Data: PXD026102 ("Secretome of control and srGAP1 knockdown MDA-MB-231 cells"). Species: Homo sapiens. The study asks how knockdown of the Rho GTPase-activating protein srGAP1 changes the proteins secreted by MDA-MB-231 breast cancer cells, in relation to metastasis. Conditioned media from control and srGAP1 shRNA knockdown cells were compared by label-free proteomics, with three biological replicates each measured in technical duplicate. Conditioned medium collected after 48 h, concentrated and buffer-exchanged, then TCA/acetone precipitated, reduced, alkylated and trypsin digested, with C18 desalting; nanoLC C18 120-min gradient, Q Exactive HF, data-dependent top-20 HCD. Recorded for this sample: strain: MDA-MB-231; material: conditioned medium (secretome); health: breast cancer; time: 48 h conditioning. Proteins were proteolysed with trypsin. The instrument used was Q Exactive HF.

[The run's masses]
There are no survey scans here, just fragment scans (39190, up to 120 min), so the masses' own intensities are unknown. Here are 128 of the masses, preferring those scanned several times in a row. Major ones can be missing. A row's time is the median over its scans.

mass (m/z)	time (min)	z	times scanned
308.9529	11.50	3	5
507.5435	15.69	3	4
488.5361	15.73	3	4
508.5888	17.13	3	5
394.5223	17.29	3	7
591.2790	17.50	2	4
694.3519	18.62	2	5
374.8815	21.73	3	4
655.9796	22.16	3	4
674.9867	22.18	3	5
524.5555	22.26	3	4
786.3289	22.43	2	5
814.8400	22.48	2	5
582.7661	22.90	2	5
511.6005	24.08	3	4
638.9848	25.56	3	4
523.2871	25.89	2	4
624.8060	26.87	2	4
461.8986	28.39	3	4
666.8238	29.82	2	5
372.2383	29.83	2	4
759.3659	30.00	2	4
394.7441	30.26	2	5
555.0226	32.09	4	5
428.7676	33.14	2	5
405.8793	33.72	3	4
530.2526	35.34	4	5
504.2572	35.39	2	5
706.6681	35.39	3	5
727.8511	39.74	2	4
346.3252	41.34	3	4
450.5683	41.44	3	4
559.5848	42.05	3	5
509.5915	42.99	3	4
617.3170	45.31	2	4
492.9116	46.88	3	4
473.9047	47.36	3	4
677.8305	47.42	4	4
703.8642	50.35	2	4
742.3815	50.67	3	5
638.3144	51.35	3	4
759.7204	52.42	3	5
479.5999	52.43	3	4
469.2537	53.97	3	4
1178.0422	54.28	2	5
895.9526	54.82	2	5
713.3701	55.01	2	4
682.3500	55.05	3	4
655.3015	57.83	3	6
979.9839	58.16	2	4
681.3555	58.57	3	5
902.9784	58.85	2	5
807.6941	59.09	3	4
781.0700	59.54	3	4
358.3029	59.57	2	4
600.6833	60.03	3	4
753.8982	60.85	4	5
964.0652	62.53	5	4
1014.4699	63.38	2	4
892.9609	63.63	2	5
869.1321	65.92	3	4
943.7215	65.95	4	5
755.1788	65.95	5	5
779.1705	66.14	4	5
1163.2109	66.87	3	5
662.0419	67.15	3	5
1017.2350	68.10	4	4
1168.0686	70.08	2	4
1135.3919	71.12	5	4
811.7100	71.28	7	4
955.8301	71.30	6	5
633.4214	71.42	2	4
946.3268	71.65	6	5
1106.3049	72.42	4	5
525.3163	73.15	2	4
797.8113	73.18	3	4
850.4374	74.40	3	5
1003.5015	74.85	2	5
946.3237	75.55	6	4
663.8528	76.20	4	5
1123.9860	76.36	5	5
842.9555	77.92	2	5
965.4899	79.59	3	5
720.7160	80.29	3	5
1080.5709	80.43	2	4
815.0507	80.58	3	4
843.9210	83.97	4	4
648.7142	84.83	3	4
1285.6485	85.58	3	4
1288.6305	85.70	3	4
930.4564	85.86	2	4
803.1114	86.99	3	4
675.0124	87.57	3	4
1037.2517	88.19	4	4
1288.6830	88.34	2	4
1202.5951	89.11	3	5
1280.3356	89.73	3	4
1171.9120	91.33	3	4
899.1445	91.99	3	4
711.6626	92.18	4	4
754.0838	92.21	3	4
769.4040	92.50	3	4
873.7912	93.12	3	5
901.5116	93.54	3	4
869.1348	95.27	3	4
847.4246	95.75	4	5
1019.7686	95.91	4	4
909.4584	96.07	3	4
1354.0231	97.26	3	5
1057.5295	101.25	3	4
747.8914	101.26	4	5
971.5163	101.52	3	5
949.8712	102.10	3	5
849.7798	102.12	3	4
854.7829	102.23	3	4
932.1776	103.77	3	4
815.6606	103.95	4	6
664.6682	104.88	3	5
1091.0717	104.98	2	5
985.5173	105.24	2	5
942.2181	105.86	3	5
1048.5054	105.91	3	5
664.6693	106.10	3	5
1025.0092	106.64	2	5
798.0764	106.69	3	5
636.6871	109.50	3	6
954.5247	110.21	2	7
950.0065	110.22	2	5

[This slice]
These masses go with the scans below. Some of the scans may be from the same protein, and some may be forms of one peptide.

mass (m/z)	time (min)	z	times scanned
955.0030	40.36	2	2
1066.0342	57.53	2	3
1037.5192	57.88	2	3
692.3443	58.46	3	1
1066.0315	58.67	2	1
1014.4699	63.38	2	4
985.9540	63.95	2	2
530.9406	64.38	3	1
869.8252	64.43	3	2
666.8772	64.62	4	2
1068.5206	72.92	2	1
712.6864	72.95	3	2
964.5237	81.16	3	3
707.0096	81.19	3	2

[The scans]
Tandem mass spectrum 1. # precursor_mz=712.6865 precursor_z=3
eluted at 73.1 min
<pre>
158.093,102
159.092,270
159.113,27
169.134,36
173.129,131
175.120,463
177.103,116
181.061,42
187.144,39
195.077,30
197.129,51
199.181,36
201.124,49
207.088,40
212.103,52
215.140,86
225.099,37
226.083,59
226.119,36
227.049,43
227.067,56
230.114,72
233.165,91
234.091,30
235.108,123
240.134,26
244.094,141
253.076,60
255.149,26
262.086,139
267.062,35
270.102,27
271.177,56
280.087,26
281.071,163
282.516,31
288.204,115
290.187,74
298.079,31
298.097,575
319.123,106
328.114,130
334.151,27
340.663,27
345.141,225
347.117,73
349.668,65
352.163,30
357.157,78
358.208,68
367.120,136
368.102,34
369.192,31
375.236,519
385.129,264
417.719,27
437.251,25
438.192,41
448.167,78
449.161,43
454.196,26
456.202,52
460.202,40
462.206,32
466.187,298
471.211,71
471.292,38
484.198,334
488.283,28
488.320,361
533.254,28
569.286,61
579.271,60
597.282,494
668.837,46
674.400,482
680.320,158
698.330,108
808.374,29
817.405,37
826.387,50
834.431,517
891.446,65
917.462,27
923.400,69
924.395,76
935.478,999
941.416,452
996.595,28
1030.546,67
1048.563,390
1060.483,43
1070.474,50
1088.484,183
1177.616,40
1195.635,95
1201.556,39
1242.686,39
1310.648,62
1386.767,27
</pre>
Ion assignments: 175.120 (y(1)), 288.204 (y(2)), 375.236 (y(3)), 488.320 (y(4)), 674.400 (y(5)), 834.431 (y(6)), 417.719 (y(6) 2+), 935.478 (y(7)), 1048.563 (y(8)), 1195.635 (y(9)), 1310.648 (y(10)), 298.097 (b(2)), 385.129 (b(3)), 484.198 (b(4)), 597.282 (b(5)), 698.330 (b(6)), 349.668 (b(6) 2+), 826.387 (b(7)), 941.416 (b(8)), 471.211 (b(8) 2+), 1088.484 (b(9)), 158.093 (y(1)-NH3), 271.177 (y(2)-NH3), 358.208 (y(3)-NH3), 471.292 (y(4)-NH3), 817.405 (y(6)-NH3), 917.462 (y(7)-H2O), 1030.546 (y(8)-H2O), 1177.616 (y(9)-H2O), 280.087 (b(2)-H2O), 367.120 (b(3)-H2O), 466.187 (b(4)-H2O), 579.271 (b(5)-H2O), 680.320 (b(6)-H2O), 340.663 (b(6)-H2O 2+), 808.374 (b(7)-H2O), 923.400 (b(8)-H2O), 924.395 (b(8)-NH3), 462.206 (b(8)-H2O 2+), 1070.474 (b(9)-H2O), 270.102 (a(2)), 456.202 (a(4)), 569.286 (a(5)), 1060.483 (a(9)), 173.129 (int(LS-CO)), 187.144 (int(IT-CO)), 197.129 (int(IT-H2O)), 201.124 (int(LS)), 207.088 (int(HS-H2O)), 212.103 (int(TQ-H2O)), 215.140 (int(IT)), 225.099 (int(HS)), 230.114 (int(TQ)), 234.091 (int(TC[Carbamidomethyl]-CO)), 244.094 (int(QD)), 262.086 (int(TC[Carbamidomethyl])), 319.123 (int(C[Carbamidomethyl]W-CO)), 345.141 (int(TQD)), 347.117 (int(C[Carbamidomethyl]W)), 437.251 (int(HSVI)), 448.167 (int(TC[Carbamidomethyl]W)), 460.202 (int(C[Carbamidomethyl]WL)), 159.092 (imm(W))
Peptide: C[Carbamidomethyl]HSVITQDFLTC[Carbamidomethyl]WLSIR [99%]
From: Tripeptidyl-peptidase 1 (TPP1, O14773)

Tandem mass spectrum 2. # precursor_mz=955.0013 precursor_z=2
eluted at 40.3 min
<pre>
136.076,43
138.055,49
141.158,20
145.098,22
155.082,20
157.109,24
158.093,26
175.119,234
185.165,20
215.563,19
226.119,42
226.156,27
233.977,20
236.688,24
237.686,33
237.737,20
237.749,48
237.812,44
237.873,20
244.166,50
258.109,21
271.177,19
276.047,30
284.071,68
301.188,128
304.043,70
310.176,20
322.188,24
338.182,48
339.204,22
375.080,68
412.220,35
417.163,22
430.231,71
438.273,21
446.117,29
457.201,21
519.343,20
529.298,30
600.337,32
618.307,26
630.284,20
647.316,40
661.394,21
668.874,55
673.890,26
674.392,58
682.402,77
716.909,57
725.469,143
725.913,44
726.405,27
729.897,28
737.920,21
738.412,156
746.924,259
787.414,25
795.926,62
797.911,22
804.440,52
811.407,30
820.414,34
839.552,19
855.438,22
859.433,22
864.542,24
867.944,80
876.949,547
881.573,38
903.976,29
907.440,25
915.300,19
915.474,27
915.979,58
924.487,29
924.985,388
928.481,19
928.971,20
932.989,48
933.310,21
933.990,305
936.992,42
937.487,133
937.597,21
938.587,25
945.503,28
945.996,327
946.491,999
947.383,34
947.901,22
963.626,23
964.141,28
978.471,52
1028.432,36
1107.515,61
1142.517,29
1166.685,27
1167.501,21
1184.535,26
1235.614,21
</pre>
Ion assignments: 175.119 (y(1)), 725.469 (y(6)), 881.573 (y(7)), 519.343 (y(8) 2+), 682.402 (y(10) 2+), 746.924 (y(11) 2+), 804.440 (y(12) 2+), 417.163 (b(4)), 1028.432 (b(8)), 1184.535 (b(9)), 811.407 (b(13) 2+), 867.944 (b(14) 2+), 157.109 (y(1)-H2O), 158.093 (y(1)-NH3), 271.177 (y(2)-NH3), 864.542 (y(7)-NH3), 673.890 (y(10)-NH3 2+), 737.920 (y(11)-H2O 2+), 738.412 (y(11)-NH3 2+), 795.926 (y(12)-NH3 2+), 155.082 (b(2)-H2O), 1167.501 (b(9)-NH3), 859.433 (b(14)-NH3 2+), 145.098 (a(2)), 945.996 (prec-H2O 2+), 946.491 (prec-NH3 2+), 339.204 (int(PLQ)), 438.273 (int(PLQV)), 136.076 (imm(Y))
Peptide: ATEDEYYRRPLQVLR [99%]
From: Cystatin-S (CST4, P01036)

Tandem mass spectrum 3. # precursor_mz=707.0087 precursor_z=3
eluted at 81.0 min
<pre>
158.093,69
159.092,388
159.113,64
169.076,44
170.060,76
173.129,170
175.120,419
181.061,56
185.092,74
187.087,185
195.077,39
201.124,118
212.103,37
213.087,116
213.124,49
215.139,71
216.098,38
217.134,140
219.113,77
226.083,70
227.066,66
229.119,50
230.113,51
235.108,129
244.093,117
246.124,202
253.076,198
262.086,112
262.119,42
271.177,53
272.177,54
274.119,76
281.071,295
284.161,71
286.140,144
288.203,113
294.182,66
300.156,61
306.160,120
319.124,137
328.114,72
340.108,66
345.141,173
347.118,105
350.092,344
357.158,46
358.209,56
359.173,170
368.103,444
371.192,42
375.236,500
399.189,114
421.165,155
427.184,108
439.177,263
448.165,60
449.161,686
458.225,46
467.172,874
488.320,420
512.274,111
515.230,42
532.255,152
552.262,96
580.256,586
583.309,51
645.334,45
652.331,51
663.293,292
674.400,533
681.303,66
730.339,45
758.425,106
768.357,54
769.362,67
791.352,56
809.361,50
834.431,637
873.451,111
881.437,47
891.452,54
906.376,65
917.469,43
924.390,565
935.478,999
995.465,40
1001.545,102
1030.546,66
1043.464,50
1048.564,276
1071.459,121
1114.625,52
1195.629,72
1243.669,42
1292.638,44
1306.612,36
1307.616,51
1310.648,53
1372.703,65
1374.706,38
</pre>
Relative to scan 1, the neutral mass is about 17.03 Da lighter. Recurring here: scan 1's y(3), y(4), y(5), y(6), y(7), y(8), y(9) and y(10). Moved by the same mass: that scan's b(2) to 281.071, b(3) to 368.103, b(4) to 467.172, b(5) to 580.256, b(6) to 681.303.
Ion assignments: 175.120 (y(1)), 288.203 (y(2)), 375.236 (y(3)), 488.320 (y(4)), 674.400 (y(5)), 834.431 (y(6)), 935.478 (y(7)), 1048.564 (y(8)), 1195.629 (y(9)), 1310.648 (y(10)), 281.071 (b(2)), 368.103 (b(3)), 467.172 (b(4)), 580.256 (b(5)), 681.303 (b(6)), 809.361 (b(7)), 924.390 (b(8)), 1071.459 (b(9)), 158.093 (y(1)-NH3), 271.177 (y(2)-NH3), 358.209 (y(3)-NH3), 917.469 (y(7)-H2O), 1030.546 (y(8)-H2O), 1292.638 (y(10)-H2O), 350.092 (b(3)-H2O), 449.161 (b(4)-H2O), 663.293 (b(6)-H2O), 791.352 (b(7)-H2O), 906.376 (b(8)-H2O), 253.076 (a(2)), 340.108 (a(3)), 439.177 (a(4)), 552.262 (a(5)), 1043.464 (a(9)), 173.129 (int(LS-CO)), 201.124 (int(LS)), 212.103 (int(TQ-H2O)), 215.139 (int(IT)), 216.098 (int(QD-CO)), 230.113 (int(TQ)), 244.093 (int(QD)), 262.086 (int(TC[Carbamidomethyl])), 319.124 (int(C[Carbamidomethyl]W-CO)), 345.141 (int(TQD)), 347.118 (int(C[Carbamidomethyl]W)), 448.165 (int(TC[Carbamidomethyl]W)), 458.225 (int(ITQD)), 159.092 (imm(W))
Peptide: C[Pyro-carbamidomethyl]HSVITQDFLTC[Carbamidomethyl]WLSIR [75%]; or something else [25%]
From: Tripeptidyl-peptidase 1 (TPP1, O14773), if the peptide is right

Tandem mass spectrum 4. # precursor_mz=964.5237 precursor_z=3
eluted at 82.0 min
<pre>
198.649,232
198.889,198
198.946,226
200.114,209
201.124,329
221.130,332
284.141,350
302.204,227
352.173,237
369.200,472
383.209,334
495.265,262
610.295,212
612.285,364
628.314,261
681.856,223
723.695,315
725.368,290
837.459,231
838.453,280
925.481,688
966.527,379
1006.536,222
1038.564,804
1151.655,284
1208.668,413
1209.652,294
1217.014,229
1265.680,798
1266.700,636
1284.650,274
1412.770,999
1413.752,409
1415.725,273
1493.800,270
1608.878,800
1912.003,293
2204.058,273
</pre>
Ion assignments: 369.200 (y(2)), 612.285 (y(4)), 725.368 (y(5)), 838.453 (y(6)), 925.481 (y(7)), 1038.564 (y(8)), 1151.655 (y(9)), 1208.668 (y(10)), 1265.680 (y(11)), 1412.770 (y(12)), 1608.878 (y(14)), 352.173 (y(2)-NH3), 1493.800 (y(13)-H2O), 1006.536 (b(10)-H2O), 201.124 (int(LS)), 284.141 (int(PW)), 383.209 (int(PWV))
Peptide: VPIPWVSGTSASTPVFGGILSLINEH[Carbamidomethyl]R [40%]; or something else [60%]
From: Tripeptidyl-peptidase 1 (TPP1, O14773), if the peptide is right

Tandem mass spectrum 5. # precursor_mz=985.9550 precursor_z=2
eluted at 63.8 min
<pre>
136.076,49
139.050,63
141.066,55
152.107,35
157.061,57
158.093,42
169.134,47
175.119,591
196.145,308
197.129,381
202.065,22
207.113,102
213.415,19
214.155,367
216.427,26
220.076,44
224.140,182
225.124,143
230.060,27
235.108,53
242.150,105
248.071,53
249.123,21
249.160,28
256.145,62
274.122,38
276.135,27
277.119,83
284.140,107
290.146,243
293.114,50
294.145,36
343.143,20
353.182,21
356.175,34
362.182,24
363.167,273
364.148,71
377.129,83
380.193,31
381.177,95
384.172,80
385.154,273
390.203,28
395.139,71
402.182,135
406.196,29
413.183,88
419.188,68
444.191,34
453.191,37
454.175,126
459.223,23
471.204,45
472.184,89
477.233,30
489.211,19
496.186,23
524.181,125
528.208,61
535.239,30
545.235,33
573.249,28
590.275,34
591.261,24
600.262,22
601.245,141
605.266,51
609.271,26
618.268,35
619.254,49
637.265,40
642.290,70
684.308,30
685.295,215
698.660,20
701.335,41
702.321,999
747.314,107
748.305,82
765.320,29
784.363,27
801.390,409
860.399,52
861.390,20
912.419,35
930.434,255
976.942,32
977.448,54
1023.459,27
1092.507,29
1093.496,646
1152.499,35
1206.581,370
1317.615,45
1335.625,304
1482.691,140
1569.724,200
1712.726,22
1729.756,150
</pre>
Ion assignments: 175.119 (y(1)), 290.146 (y(2)), 419.188 (y(3)), 605.266 (y(4)), 702.321 (y(5)), 801.390 (y(6)), 930.434 (y(7)), 1093.496 (y(8)), 1206.581 (y(9)), 1335.625 (y(10)), 1482.691 (y(11)), 1569.724 (y(12)), 1729.756 (y(13)), 242.150 (b(2)), 402.182 (b(3)), 489.211 (b(4)), 765.320 (b(6)), 158.093 (y(1)-NH3), 684.308 (y(5)-H2O), 685.295 (y(5)-NH3), 784.363 (y(6)-NH3), 912.419 (y(7)-H2O), 1317.615 (y(10)-H2O), 1712.726 (y(13)-NH3), 224.140 (b(2)-H2O), 225.124 (b(2)-NH3), 384.172 (b(3)-H2O), 385.154 (b(3)-NH3), 471.204 (b(4)-H2O), 472.184 (b(4)-NH3), 618.268 (b(5)-H2O), 619.254 (b(5)-NH3), 747.314 (b(6)-H2O), 748.305 (b(6)-NH3), 860.399 (b(7)-H2O), 861.390 (b(7)-NH3), 1023.459 (b(8)-H2O), 1152.499 (b(9)-H2O), 214.155 (a(2)), 976.942 (prec-H2O 2+), 977.448 (prec-NH3 2+), 169.134 (int(VP-CO)), 197.129 (int(VP)), 207.113 (int(SF-CO)), 220.076 (int(C[Carbamidomethyl]S-CO)), 230.060 (int(C[Carbamidomethyl]S-H2O)), 235.108 (int(SF)), 248.071 (int(C[Carbamidomethyl]S)), 249.123 (int(FE-CO)), 256.145 (int(PW-CO)), 274.122 (int(LC[Carbamidomethyl])), 277.119 (int(FE)), 284.140 (int(PW)), 293.114 (int(YE)), 364.148 (int(SFE)), 377.129 (int(C[Carbamidomethyl]SF-H2O)), 390.203 (int(FEI)), 395.139 (int(C[Carbamidomethyl]SF)), 406.196 (int(EIY)), 413.183 (int(PWE)), 477.233 (int(SFEI)), 524.181 (int(C[Carbamidomethyl]SFE)), 528.208 (int(PWED)), 535.239 (int(EIYE)), 136.076 (imm(Y))
Peptide: QLC[Carbamidomethyl]SFEIYEVPWEDR [99%]
From: Cystatin-S (CST4, P01036)

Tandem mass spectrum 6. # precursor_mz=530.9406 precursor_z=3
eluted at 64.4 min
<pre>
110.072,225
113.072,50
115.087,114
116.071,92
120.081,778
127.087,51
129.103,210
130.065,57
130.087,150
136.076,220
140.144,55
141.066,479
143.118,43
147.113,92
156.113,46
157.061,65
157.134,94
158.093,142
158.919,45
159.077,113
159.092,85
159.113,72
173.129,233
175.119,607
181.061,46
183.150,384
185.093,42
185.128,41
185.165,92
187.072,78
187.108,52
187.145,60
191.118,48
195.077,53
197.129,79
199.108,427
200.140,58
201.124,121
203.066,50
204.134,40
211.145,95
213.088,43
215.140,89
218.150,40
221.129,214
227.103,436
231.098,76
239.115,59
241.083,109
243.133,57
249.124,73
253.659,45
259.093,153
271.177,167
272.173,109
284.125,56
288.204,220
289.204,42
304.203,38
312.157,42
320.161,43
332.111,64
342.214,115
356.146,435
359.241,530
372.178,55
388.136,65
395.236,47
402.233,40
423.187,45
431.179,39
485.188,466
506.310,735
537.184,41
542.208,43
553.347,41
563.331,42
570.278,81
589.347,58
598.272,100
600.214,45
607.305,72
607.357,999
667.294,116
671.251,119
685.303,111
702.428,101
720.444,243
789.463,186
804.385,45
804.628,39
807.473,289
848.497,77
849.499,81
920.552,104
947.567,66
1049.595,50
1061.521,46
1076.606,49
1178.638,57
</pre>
Ion assignments: 175.119 (y(1)), 288.204 (y(2)), 359.241 (y(3)), 506.310 (y(4)), 253.659 (y(4) 2+), 607.357 (y(5)), 720.444 (y(6)), 807.473 (y(7)), 920.552 (y(8)), 1049.595 (y(9)), 1178.638 (y(10)), 187.072 (b(2)), 284.125 (b(3)), 542.208 (b(5)), 671.251 (b(6)), 158.093 (y(1)-NH3), 271.177 (y(2)-NH3), 342.214 (y(3)-NH3), 589.347 (y(5)-H2O), 702.428 (y(6)-H2O), 789.463 (y(7)-H2O), 395.236 (y(7)-H2O 2+), 159.077 (a(2)), 157.134 (int(AL-CO)), 173.129 (int(LS-CO)), 185.093 (int(DP-CO)), 185.128 (int(AL)), 187.145 (int(LT-CO)), 197.129 (int(LT-H2O)), 199.108 (int(PE-CO)), 201.124 (int(LS)), 213.088 (int(DP)), 215.140 (int(LT)), 221.129 (int(TF-CO)), 227.103 (int(PE)), 231.098 (int(EE-CO)), 241.083 (int(EE-H2O)), 243.133 (int(EL)), 249.124 (int(TF)), 259.093 (int(EE)), 320.161 (int(TFA)), 356.146 (int(PEE)), 372.178 (int(EEL)), 388.136 (int(EEE)), 485.188 (int(PEEE)), 598.272 (int(PEEEL)), 685.303 (int(PEEELS)), 120.081 (imm(F))
Peptide: ADPEEELSLTFALR [99%]
From: Tripeptidyl-peptidase 1 (TPP1, O14773)

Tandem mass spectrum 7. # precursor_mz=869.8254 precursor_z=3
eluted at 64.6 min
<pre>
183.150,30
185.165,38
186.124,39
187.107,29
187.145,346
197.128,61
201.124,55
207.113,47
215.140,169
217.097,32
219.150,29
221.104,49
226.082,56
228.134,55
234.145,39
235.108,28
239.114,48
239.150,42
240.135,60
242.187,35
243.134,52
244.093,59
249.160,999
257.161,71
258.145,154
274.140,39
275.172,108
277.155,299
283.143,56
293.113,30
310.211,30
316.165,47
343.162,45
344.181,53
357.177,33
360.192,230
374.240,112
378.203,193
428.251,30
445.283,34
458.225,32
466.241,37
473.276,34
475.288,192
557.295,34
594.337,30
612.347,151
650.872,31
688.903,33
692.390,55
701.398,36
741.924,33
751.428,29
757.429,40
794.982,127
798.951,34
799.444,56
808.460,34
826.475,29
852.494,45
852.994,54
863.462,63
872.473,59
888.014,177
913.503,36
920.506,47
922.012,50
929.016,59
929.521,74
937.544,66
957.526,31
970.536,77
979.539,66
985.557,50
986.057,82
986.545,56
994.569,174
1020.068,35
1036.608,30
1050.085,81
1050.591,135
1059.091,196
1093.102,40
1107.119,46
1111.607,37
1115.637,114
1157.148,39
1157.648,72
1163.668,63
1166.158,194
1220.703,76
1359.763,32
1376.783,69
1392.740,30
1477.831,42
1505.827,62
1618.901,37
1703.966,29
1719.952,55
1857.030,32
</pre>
Ion assignments: 275.172 (y(2)), 374.240 (y(3)), 475.288 (y(4)), 612.347 (y(5)), 826.475 (y(7)), 1036.608 (y(9)), 1220.703 (y(11)), 688.903 (y(12) 2+), 794.982 (y(14) 2+), 852.494 (y(15) 2+), 888.014 (y(16) 2+), 937.544 (y(17) 2+), 994.569 (y(18) 2+), 1059.091 (y(19) 2+), 1115.637 (y(20) 2+), 1166.158 (y(21) 2+), 277.155 (b(2)), 378.203 (b(3)), 257.161 (y(2)-H2O), 258.145 (y(2)-NH3), 594.337 (y(5)-H2O), 985.557 (y(18)-H2O 2+), 986.057 (y(18)-NH3 2+), 1050.085 (y(19)-H2O 2+), 1107.119 (y(20)-NH3 2+), 1157.148 (y(21)-H2O 2+), 1157.648 (y(21)-NH3 2+), 360.192 (b(3)-H2O), 473.276 (b(4)-H2O), 249.160 (a(2)), 187.145 (int(LT-CO)), 197.128 (int(LT-H2O)), 201.124 (int(TV)), 215.140 (int(LT)), 221.104 (int(HT-H2O)), 226.082 (int(EN-H2O)), 228.134 (int(VQ)), 239.114 (int(HT)), 243.134 (int(LE)), 244.093 (int(EN)), 343.162 (int(ENV)), 344.181 (int(TLE)), 357.177 (int(LEN)), 458.225 (int(TLEN)), 466.241 (int(HTVQ)), 852.994 (y(15) 2+ iso1), 1050.591 (y(19)-H2O 2+ iso1)
Peptide: YLTLENVADLVRPSPLTLHTVQK [99%]
From: Tripeptidyl-peptidase 1 (TPP1, O14773)

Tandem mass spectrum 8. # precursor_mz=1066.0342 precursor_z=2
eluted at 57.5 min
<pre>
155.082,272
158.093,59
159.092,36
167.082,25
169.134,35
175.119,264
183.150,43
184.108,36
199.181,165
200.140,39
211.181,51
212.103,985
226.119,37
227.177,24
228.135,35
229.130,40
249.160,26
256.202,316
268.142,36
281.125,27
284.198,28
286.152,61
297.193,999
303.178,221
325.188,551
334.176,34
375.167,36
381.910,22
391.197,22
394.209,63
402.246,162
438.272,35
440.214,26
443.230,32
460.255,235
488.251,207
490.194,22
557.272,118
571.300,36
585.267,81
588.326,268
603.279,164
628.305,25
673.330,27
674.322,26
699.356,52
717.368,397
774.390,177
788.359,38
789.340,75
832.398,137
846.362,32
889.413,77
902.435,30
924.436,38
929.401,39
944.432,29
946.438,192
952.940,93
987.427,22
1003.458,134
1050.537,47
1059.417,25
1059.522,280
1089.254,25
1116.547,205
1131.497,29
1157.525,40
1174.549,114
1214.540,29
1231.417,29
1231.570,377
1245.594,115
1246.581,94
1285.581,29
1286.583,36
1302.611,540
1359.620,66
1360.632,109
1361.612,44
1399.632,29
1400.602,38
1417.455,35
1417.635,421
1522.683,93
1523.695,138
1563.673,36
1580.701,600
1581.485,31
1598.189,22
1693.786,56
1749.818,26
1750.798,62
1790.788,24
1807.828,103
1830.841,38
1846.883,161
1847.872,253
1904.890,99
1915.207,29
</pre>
Ion assignments: 175.119 (y(1)), 303.178 (y(2)), 402.246 (y(3)), 588.326 (y(4)), 717.368 (y(5)), 832.398 (y(6)), 946.438 (y(7)), 1059.522 (y(8)), 1231.570 (y(9)), 1302.611 (y(10)), 1417.635 (y(11)), 1580.701 (y(12)), 1693.786 (y(13)), 1750.798 (y(14)), 1807.828 (y(15)), 1904.890 (y(16)), 952.940 (y(16) 2+), 227.177 (b(2)), 438.272 (b(5)), 158.093 (y(1)-NH3), 286.152 (y(2)-NH3), 571.300 (y(4)-NH3), 699.356 (y(5)-H2O), 1214.540 (y(9)-NH3), 1285.581 (y(10)-NH3), 1399.632 (y(11)-H2O), 1400.602 (y(11)-NH3), 1563.673 (y(12)-NH3), 1790.788 (y(15)-NH3), 944.432 (y(16)-NH3 2+), 199.181 (a(2)), 155.082 (int(PG)), 200.140 (int(LN-CO)), 212.103 (int(PGG)), 228.135 (int(LN)), 325.188 (int(IPGG)), 334.176 (int(GIY)), 391.197 (int(GGIY)), 488.251 (int(PGGIY)), 603.279 (int(PGGIYD)), 159.092 (imm(W)), 1286.583 (y(10)-NH3 iso1)
Peptide: IIPGGIYDAD[Carbamidomethyl]LNDEWVQR [65%]; or IIPGGIYDADLND[Carbamidomethyl]EWVQR [5%]; or something else [30%]
Positional isomers that this scan does not fully resolve.
From: Cystatin-S (CST4, P01036), if the peptide is right

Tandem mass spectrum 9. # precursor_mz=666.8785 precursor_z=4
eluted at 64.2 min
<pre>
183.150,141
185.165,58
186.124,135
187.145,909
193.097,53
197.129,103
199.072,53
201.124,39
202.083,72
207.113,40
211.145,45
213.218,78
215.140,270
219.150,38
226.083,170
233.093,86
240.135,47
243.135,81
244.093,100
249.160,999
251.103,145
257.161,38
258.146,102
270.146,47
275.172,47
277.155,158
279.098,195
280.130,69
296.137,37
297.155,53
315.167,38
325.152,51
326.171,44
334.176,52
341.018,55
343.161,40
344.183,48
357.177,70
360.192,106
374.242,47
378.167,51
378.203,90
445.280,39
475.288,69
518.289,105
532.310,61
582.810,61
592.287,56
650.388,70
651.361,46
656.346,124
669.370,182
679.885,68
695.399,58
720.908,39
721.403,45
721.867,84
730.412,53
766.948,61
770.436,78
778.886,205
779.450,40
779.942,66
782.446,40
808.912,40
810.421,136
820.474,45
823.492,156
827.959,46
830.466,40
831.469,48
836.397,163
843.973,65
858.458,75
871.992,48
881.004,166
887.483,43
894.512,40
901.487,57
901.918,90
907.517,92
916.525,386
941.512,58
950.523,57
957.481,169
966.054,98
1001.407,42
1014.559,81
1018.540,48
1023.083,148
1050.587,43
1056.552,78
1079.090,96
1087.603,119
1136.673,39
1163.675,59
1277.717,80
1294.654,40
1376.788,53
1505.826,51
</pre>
Against scan 7, this peptide measures about 57.03 Da heavier. The peaks in common include scan 7's b(2), b(3), y(2), y(3) and y(4). Moved by the same mass, divided by the ion's charge: that scan's y(5) to 669.370, y(11) to 1277.717, y(14) 2+ to 823.492, y(15) 2+ to 881.004, y(16) 2+ to 916.525.
Ion assignments: 275.172 (y(2)), 374.242 (y(3)), 475.288 (y(4)), 669.370 (y(5)), 782.446 (y(6)), 1277.717 (y(11)), 766.948 (y(13) 2+), 823.492 (y(14) 2+), 881.004 (y(15) 2+), 916.525 (y(16) 2+), 966.054 (y(17) 2+), 1023.083 (y(18) 2+), 1087.603 (y(19) 2+), 277.155 (b(2)), 378.203 (b(3)), 257.161 (y(2)-H2O), 258.146 (y(2)-NH3), 651.361 (y(5)-H2O), 871.992 (y(15)-H2O 2+), 907.517 (y(16)-H2O 2+), 1014.559 (y(18)-NH3 2+), 1079.090 (y(19)-NH3 2+), 360.192 (b(3)-H2O), 249.160 (a(2)), 325.152 (int(ENV-H2O)), 326.171 (int(TLE-H2O)), 343.161 (int(ENV)), 344.183 (int(TLE)), 357.177 (int(LEN))
Peptide: YLTLENVADLVRPSPLTLH[Carbamidomethyl]TVQK [75%]; or something else [25%]
From: Tripeptidyl-peptidase 1 (TPP1, O14773), if the peptide is right

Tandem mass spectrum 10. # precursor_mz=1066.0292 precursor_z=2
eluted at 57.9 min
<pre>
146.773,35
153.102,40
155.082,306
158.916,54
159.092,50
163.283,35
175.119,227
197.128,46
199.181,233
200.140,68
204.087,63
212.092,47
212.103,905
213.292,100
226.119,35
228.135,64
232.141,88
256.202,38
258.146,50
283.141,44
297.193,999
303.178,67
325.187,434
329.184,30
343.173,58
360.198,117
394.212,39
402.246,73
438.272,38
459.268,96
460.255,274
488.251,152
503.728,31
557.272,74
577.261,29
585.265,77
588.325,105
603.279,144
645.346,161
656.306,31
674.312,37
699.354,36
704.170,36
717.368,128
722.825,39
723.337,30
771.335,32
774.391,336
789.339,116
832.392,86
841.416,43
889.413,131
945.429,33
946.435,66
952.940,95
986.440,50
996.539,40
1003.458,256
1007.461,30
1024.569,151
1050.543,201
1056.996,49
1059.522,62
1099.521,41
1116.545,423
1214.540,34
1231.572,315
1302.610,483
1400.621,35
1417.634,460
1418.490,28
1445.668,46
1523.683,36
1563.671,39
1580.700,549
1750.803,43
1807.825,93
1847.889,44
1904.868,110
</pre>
Ion assignments: 175.119 (y(1)), 303.178 (y(2)), 402.246 (y(3)), 588.325 (y(4)), 717.368 (y(5)), 889.413 (y(6)), 1003.458 (y(7)), 1116.545 (y(8)), 1231.572 (y(9)), 1302.610 (y(10)), 1417.634 (y(11)), 1580.700 (y(12)), 1750.803 (y(14)), 1807.825 (y(15)), 1904.868 (y(16)), 952.940 (y(16) 2+), 438.272 (b(5)), 699.354 (y(5)-H2O), 986.440 (y(7)-NH3), 1099.521 (y(8)-NH3), 1214.540 (y(9)-NH3), 1400.621 (y(11)-NH3), 1563.671 (y(12)-NH3), 199.181 (a(2)), 212.103 (int(PGG)), 228.135 (int(GGI)), 325.187 (int(IPGG)), 488.251 (int(PGGIY)), 603.279 (int(PGGIYD)), 159.092 (imm(W))
Peptide: IIPGGIYDADLND[Carbamidomethyl]EWVQR [45%]; or IIPGGIYDADLNDE[Carbamidomethyl]WVQR [15%]; or something else [40%]
Positional isomers that this scan does not fully resolve.
From: Cystatin-S (CST4, P01036), if the peptide is right

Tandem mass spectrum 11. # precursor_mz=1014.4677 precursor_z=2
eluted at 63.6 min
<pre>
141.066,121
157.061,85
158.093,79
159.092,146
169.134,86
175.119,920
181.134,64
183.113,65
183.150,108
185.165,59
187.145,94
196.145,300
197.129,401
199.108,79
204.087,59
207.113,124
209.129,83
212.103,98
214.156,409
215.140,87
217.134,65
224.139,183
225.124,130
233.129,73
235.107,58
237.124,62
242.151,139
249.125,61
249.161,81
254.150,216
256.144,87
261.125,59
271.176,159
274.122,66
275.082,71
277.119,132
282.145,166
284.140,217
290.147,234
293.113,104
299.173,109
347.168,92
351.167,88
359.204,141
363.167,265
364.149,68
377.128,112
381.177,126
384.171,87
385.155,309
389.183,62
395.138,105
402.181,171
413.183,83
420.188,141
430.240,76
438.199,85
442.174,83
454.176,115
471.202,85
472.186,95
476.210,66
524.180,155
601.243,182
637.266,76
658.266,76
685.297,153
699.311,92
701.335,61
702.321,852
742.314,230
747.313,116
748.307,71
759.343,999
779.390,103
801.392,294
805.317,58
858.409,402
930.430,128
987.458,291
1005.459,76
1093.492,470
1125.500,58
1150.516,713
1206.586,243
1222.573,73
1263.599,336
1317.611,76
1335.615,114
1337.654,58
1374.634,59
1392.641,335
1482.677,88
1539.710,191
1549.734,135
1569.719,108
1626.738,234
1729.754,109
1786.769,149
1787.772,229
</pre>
Ion assignments: 175.119 (y(1)), 290.147 (y(2)), 476.210 (y(3)), 759.343 (y(5)), 858.409 (y(6)), 987.458 (y(7)), 1150.516 (y(8)), 1263.599 (y(9)), 1392.641 (y(10)), 1539.710 (y(11)), 1626.738 (y(12)), 1786.769 (y(13)), 242.151 (b(2)), 402.181 (b(3)), 158.093 (y(1)-NH3), 742.314 (y(5)-NH3), 1374.634 (y(10)-H2O), 224.139 (b(2)-H2O), 225.124 (b(2)-NH3), 384.171 (b(3)-H2O), 385.155 (b(3)-NH3), 471.202 (b(4)-H2O), 472.186 (b(4)-NH3), 747.313 (b(6)-H2O), 748.307 (b(6)-NH3), 214.156 (a(2)), 1005.459 (prec-H2O 2+), 169.134 (int(VP-CO)), 197.129 (int(VP)), 207.113 (int(SF-CO)), 235.107 (int(SF)), 249.125 (int(FE-CO)), 256.144 (int(PW-CO)), 274.122 (int(LC[Carbamidomethyl])), 277.119 (int(FE)), 284.140 (int(PW)), 293.113 (int(YE)), 364.149 (int(SFE)), 377.128 (int(C[Carbamidomethyl]SF-H2O)), 395.138 (int(C[Carbamidomethyl]SF)), 524.180 (int(C[Carbamidomethyl]SFE)), 159.092 (imm(W)), 1787.772 (y(13) iso1)
Peptide: QLC[Carbamidomethyl]SFEIYEVPWE[Carbamidomethyl]DR [45%]; or QLC[Carbamidomethyl]SFEIYEVPWED[Carbamidomethyl]R [25%]; or something else [30%]
Positional isomers that this scan does not fully resolve.
From: Cystatin-S (CST4, P01036), if the peptide is right

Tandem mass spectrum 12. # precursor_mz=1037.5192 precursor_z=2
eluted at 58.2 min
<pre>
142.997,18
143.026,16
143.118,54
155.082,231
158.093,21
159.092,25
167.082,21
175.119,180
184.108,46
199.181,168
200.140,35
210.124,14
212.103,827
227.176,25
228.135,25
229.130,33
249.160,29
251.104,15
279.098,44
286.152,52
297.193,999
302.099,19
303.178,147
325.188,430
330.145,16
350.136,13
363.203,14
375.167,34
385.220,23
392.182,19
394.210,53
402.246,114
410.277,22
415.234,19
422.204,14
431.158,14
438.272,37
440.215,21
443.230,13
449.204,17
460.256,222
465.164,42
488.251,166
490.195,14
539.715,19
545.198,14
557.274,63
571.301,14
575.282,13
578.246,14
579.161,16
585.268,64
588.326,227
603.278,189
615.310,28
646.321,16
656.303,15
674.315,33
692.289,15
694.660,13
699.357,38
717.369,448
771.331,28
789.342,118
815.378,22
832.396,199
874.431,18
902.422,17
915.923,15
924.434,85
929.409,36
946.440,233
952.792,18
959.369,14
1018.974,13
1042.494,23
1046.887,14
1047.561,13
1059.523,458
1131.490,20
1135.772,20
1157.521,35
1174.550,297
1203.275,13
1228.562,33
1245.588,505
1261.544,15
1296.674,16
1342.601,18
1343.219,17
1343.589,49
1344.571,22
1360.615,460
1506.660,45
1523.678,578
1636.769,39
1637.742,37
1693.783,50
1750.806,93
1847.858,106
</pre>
Ion assignments: 175.119 (y(1)), 303.178 (y(2)), 402.246 (y(3)), 588.326 (y(4)), 717.369 (y(5)), 832.396 (y(6)), 946.440 (y(7)), 1059.523 (y(8)), 1174.550 (y(9)), 1245.588 (y(10)), 1360.615 (y(11)), 1523.678 (y(12)), 1636.769 (y(13)), 1693.783 (y(14)), 1750.806 (y(15)), 1847.858 (y(16)), 924.434 (y(16) 2+), 227.176 (b(2)), 438.272 (b(5)), 158.093 (y(1)-NH3), 286.152 (y(2)-NH3), 385.220 (y(3)-NH3), 571.301 (y(4)-NH3), 699.357 (y(5)-H2O), 929.409 (y(7)-NH3), 1042.494 (y(8)-NH3), 1157.521 (y(9)-NH3), 1228.562 (y(10)-NH3), 1342.601 (y(11)-H2O), 1343.589 (y(11)-NH3), 1506.660 (y(12)-NH3), 915.923 (y(16)-NH3 2+), 199.181 (a(2)), 410.277 (a(5)), 155.082 (int(PG)), 200.140 (int(LN-CO)), 212.103 (int(PGG)), 228.135 (int(LN)), 251.104 (int(YD-CO)), 279.098 (int(YD)), 302.099 (int(DAD)), 325.188 (int(IPGG)), 350.136 (int(YDA)), 392.182 (int(IYD)), 431.158 (int(DEW)), 449.204 (int(GIYD)), 465.164 (int(YDAD)), 488.251 (int(PGGIY)), 545.198 (int(NDEW)), 603.278 (int(PGGIYD)), 159.092 (imm(W))
Peptide: IIPGGIYDADLNDEWVQR [99%]
From: Cystatin-S (CST4, P01036)

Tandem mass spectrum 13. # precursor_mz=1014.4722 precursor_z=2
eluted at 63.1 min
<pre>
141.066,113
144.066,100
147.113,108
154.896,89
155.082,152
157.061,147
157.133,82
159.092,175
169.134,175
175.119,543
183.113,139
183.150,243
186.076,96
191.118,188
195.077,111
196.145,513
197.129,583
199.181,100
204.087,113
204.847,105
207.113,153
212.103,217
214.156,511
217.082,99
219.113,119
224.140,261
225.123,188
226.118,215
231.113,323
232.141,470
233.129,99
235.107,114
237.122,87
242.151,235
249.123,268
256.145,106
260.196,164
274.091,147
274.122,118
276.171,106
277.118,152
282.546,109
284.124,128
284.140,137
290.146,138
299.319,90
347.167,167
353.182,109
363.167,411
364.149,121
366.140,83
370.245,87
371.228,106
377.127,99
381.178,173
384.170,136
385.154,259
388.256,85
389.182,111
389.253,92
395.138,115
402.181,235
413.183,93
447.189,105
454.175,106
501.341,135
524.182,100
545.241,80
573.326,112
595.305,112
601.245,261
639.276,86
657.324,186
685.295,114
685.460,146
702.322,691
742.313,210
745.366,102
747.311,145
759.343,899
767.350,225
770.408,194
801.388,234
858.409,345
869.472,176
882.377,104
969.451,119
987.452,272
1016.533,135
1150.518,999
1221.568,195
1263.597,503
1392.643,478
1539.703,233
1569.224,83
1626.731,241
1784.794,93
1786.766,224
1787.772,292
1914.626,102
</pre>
Ion assignments: 175.119 (y(1)), 290.146 (y(2)), 702.322 (y(5)), 801.388 (y(6)), 987.452 (y(7)), 1150.518 (y(8)), 1263.597 (y(9)), 1392.643 (y(10)), 1539.703 (y(11)), 1626.731 (y(12)), 1786.766 (y(13)), 242.151 (b(2)), 402.181 (b(3)), 685.295 (y(5)-NH3), 969.451 (y(7)-H2O), 224.140 (b(2)-H2O), 225.123 (b(2)-NH3), 384.170 (b(3)-H2O), 385.154 (b(3)-NH3), 747.311 (b(6)-H2O), 214.156 (a(2)), 364.149 (int(SFE)), 377.127 (int(C[Carbamidomethyl]SF-H2O)), 395.138 (int(C[Carbamidomethyl]SF)), 413.183 (int(PWE)), 524.182 (int(C[Carbamidomethyl]SFE)), 159.092 (imm(W)), 1787.772 (y(13) iso1)
Peptide: QLC[Carbamidomethyl]SFEIYE[Carbamidomethyl]VPWEDR [30%]; or QLC[Carbamidomethyl]SFEIYEVPWED[Carbamidomethyl]R [25%]; or QLC[Carbamidomethyl]SFEIYEVPWE[Carbamidomethyl]DR [20%]; or something else [25%]
Positional isomers that this scan does not fully resolve.
From: Cystatin-S (CST4, P01036), if the peptide is right

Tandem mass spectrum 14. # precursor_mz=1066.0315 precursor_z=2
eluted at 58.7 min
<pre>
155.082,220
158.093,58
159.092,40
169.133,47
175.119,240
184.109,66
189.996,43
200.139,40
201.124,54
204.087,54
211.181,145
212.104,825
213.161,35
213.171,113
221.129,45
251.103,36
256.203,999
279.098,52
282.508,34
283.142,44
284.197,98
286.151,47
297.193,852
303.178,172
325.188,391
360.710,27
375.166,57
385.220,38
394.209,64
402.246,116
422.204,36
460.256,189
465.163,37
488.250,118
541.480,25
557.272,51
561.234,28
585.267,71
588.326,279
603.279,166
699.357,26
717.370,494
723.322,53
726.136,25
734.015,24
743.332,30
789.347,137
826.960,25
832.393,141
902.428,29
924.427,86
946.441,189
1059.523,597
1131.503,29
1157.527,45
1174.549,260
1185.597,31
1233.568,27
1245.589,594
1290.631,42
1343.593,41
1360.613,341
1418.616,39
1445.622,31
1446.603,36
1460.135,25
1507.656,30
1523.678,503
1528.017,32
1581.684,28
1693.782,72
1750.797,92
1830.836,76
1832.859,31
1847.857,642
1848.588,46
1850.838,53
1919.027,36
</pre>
Ion assignments: -
Peptide: no confident match

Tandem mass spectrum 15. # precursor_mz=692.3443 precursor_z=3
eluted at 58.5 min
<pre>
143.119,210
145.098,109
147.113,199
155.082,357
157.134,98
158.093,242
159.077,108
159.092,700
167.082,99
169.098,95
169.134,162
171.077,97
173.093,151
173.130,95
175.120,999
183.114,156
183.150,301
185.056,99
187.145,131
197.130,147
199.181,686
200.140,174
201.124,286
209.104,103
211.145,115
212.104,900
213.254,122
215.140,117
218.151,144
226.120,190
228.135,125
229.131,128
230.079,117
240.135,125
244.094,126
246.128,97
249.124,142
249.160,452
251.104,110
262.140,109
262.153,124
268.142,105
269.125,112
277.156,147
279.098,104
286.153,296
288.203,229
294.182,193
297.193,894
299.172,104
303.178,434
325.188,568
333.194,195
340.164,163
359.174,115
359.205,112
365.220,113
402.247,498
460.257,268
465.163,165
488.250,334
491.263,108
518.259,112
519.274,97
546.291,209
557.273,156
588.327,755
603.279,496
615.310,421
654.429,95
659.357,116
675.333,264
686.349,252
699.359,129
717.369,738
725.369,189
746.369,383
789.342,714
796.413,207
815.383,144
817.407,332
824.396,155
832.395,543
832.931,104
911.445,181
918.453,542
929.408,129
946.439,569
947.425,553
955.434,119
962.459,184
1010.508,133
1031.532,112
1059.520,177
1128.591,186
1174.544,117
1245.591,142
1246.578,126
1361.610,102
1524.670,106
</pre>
Ion assignments: 175.120 (y(1)), 303.178 (y(2)), 402.247 (y(3)), 588.327 (y(4)), 717.369 (y(5)), 832.395 (y(6)), 946.439 (y(7)), 1059.520 (y(8)), 1174.544 (y(9)), 1245.591 (y(10)), 1128.591 (b(11)), 158.093 (y(1)-NH3), 286.153 (y(2)-NH3), 699.359 (y(5)-H2O), 929.408 (y(7)-NH3), 199.181 (a(2)), 212.104 (int(PGG)), 228.135 (int(GGI)), 325.188 (int(IPGG)), 465.163 (int(YDAD)), 488.250 (int(PGGIY)), 603.279 (int(PGGIYD)), 159.092 (imm(W))
Peptide: IIPGGIYDADLNDEWVQR at M+1 [25%]; or IIPGGIYDADLN[Deamidated]DEWVQR [5%]; or something else [70%]
Either deamidation, or the instrument picked a heavier isotope.
From: Cystatin-S (CST4, P01036), if the peptide is right

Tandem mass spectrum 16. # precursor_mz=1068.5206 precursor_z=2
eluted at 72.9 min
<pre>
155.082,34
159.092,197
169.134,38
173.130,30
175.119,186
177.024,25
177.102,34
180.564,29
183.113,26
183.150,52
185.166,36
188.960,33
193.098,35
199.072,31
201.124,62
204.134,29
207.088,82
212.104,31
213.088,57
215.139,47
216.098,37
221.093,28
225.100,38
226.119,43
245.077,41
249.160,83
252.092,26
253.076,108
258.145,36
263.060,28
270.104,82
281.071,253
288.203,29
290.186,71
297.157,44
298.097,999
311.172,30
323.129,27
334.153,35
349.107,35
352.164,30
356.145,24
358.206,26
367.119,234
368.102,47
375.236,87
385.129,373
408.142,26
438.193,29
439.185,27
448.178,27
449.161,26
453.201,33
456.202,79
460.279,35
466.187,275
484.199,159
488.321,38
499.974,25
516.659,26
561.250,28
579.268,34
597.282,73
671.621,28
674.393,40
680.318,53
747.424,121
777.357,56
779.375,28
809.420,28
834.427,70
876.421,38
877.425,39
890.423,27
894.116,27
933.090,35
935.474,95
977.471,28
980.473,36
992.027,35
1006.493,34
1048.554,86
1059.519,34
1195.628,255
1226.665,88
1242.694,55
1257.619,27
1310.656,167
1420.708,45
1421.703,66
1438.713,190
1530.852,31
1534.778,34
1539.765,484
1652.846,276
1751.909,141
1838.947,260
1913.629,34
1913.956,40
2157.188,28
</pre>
Same neutral mass as scan 1, at another charge and at about the same time. The peaks in common include scan 1's y(3), y(4), y(5), y(6), y(7), y(8), y(9) and y(10).
Ion assignments: 175.119 (y(1)), 288.203 (y(2)), 375.236 (y(3)), 488.321 (y(4)), 674.393 (y(5)), 834.427 (y(6)), 935.474 (y(7)), 1048.554 (y(8)), 1195.628 (y(9)), 1310.656 (y(10)), 1438.713 (y(11)), 1539.765 (y(12)), 1652.846 (y(13)), 1751.909 (y(14)), 1838.947 (y(15)), 298.097 (b(2)), 385.129 (b(3)), 484.199 (b(4)), 597.282 (b(5)), 358.206 (y(3)-NH3), 1420.708 (y(11)-H2O), 367.119 (b(3)-H2O), 466.187 (b(4)-H2O), 579.268 (b(5)-H2O), 680.318 (b(6)-H2O), 270.104 (a(2)), 456.202 (a(4)), 1059.519 (prec-H2O 2+), 173.130 (int(LS-CO)), 183.113 (int(LS-H2O)), 201.124 (int(LS)), 207.088 (int(HS-H2O)), 215.139 (int(IT)), 225.100 (int(HS)), 561.250 (int(LTC[Carbamidomethyl]W)), 159.092 (imm(W)), 1421.703 (y(11)-H2O iso1)
Peptide: C[Carbamidomethyl]HSVITQDFLTC[Carbamidomethyl]WLSIR [99%]
From: Tripeptidyl-peptidase 1 (TPP1, O14773)

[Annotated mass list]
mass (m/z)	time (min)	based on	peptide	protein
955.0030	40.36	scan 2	ATEDEYYRRPLQVLR	CST4
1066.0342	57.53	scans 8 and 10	IIPGGIYDAD[Carbamidomethyl]LNDEWVQR (uncertain)	CST4, if the peptide is right
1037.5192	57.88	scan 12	IIPGGIYDADLNDEWVQR	CST4
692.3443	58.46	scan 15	IIPGGIYDADLNDEWVQR at M+1 (only a guess)	CST4, if the peptide is right
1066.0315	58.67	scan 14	unassigned	-
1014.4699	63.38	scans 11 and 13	QLC[Carbamidomethyl]SFEIYEVPWE[Carbamidomethyl]DR (only a guess)	CST4, if the peptide is right
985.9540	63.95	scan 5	QLC[Carbamidomethyl]SFEIYEVPWEDR	CST4
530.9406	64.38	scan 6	ADPEEELSLTFALR	TPP1
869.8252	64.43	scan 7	YLTLENVADLVRPSPLTLHTVQK	TPP1
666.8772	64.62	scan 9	YLTLENVADLVRPSPLTLH[Carbamidomethyl]TVQK (uncertain)	TPP1, if the peptide is right
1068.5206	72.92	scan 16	C[Carbamidomethyl]HSVITQDFLTC[Carbamidomethyl]WLSIR	TPP1
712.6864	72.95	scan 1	C[Carbamidomethyl]HSVITQDFLTC[Carbamidomethyl]WLSIR	TPP1
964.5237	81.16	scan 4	VPIPWVSGTSASTPVFGGILSLINEH[Carbamidomethyl]R (only a guess)	TPP1, if the peptide is right
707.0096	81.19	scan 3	C[Pyro-carbamidomethyl]HSVITQDFLTC[Carbamidomethyl]WLSIR (uncertain)	TPP1, if the peptide is right

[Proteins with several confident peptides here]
- Scans 1, 6, 7 and 16: 3 peptides of Tripeptidyl-peptidase 1 (TPP1, O14773). These scans cover residues 41-54, 79-101 and 111-127 of its 563 residues. Scans 3, 4 and 9 may belong here too.
- Scans 2, 5 and 12: 3 peptides of Cystatin-S (CST4, P01036). These scans cover residues 29-46, 58-72 and 116-130 of its 141 residues. Scans 8, 10, 11, 13 and 15 may belong here too.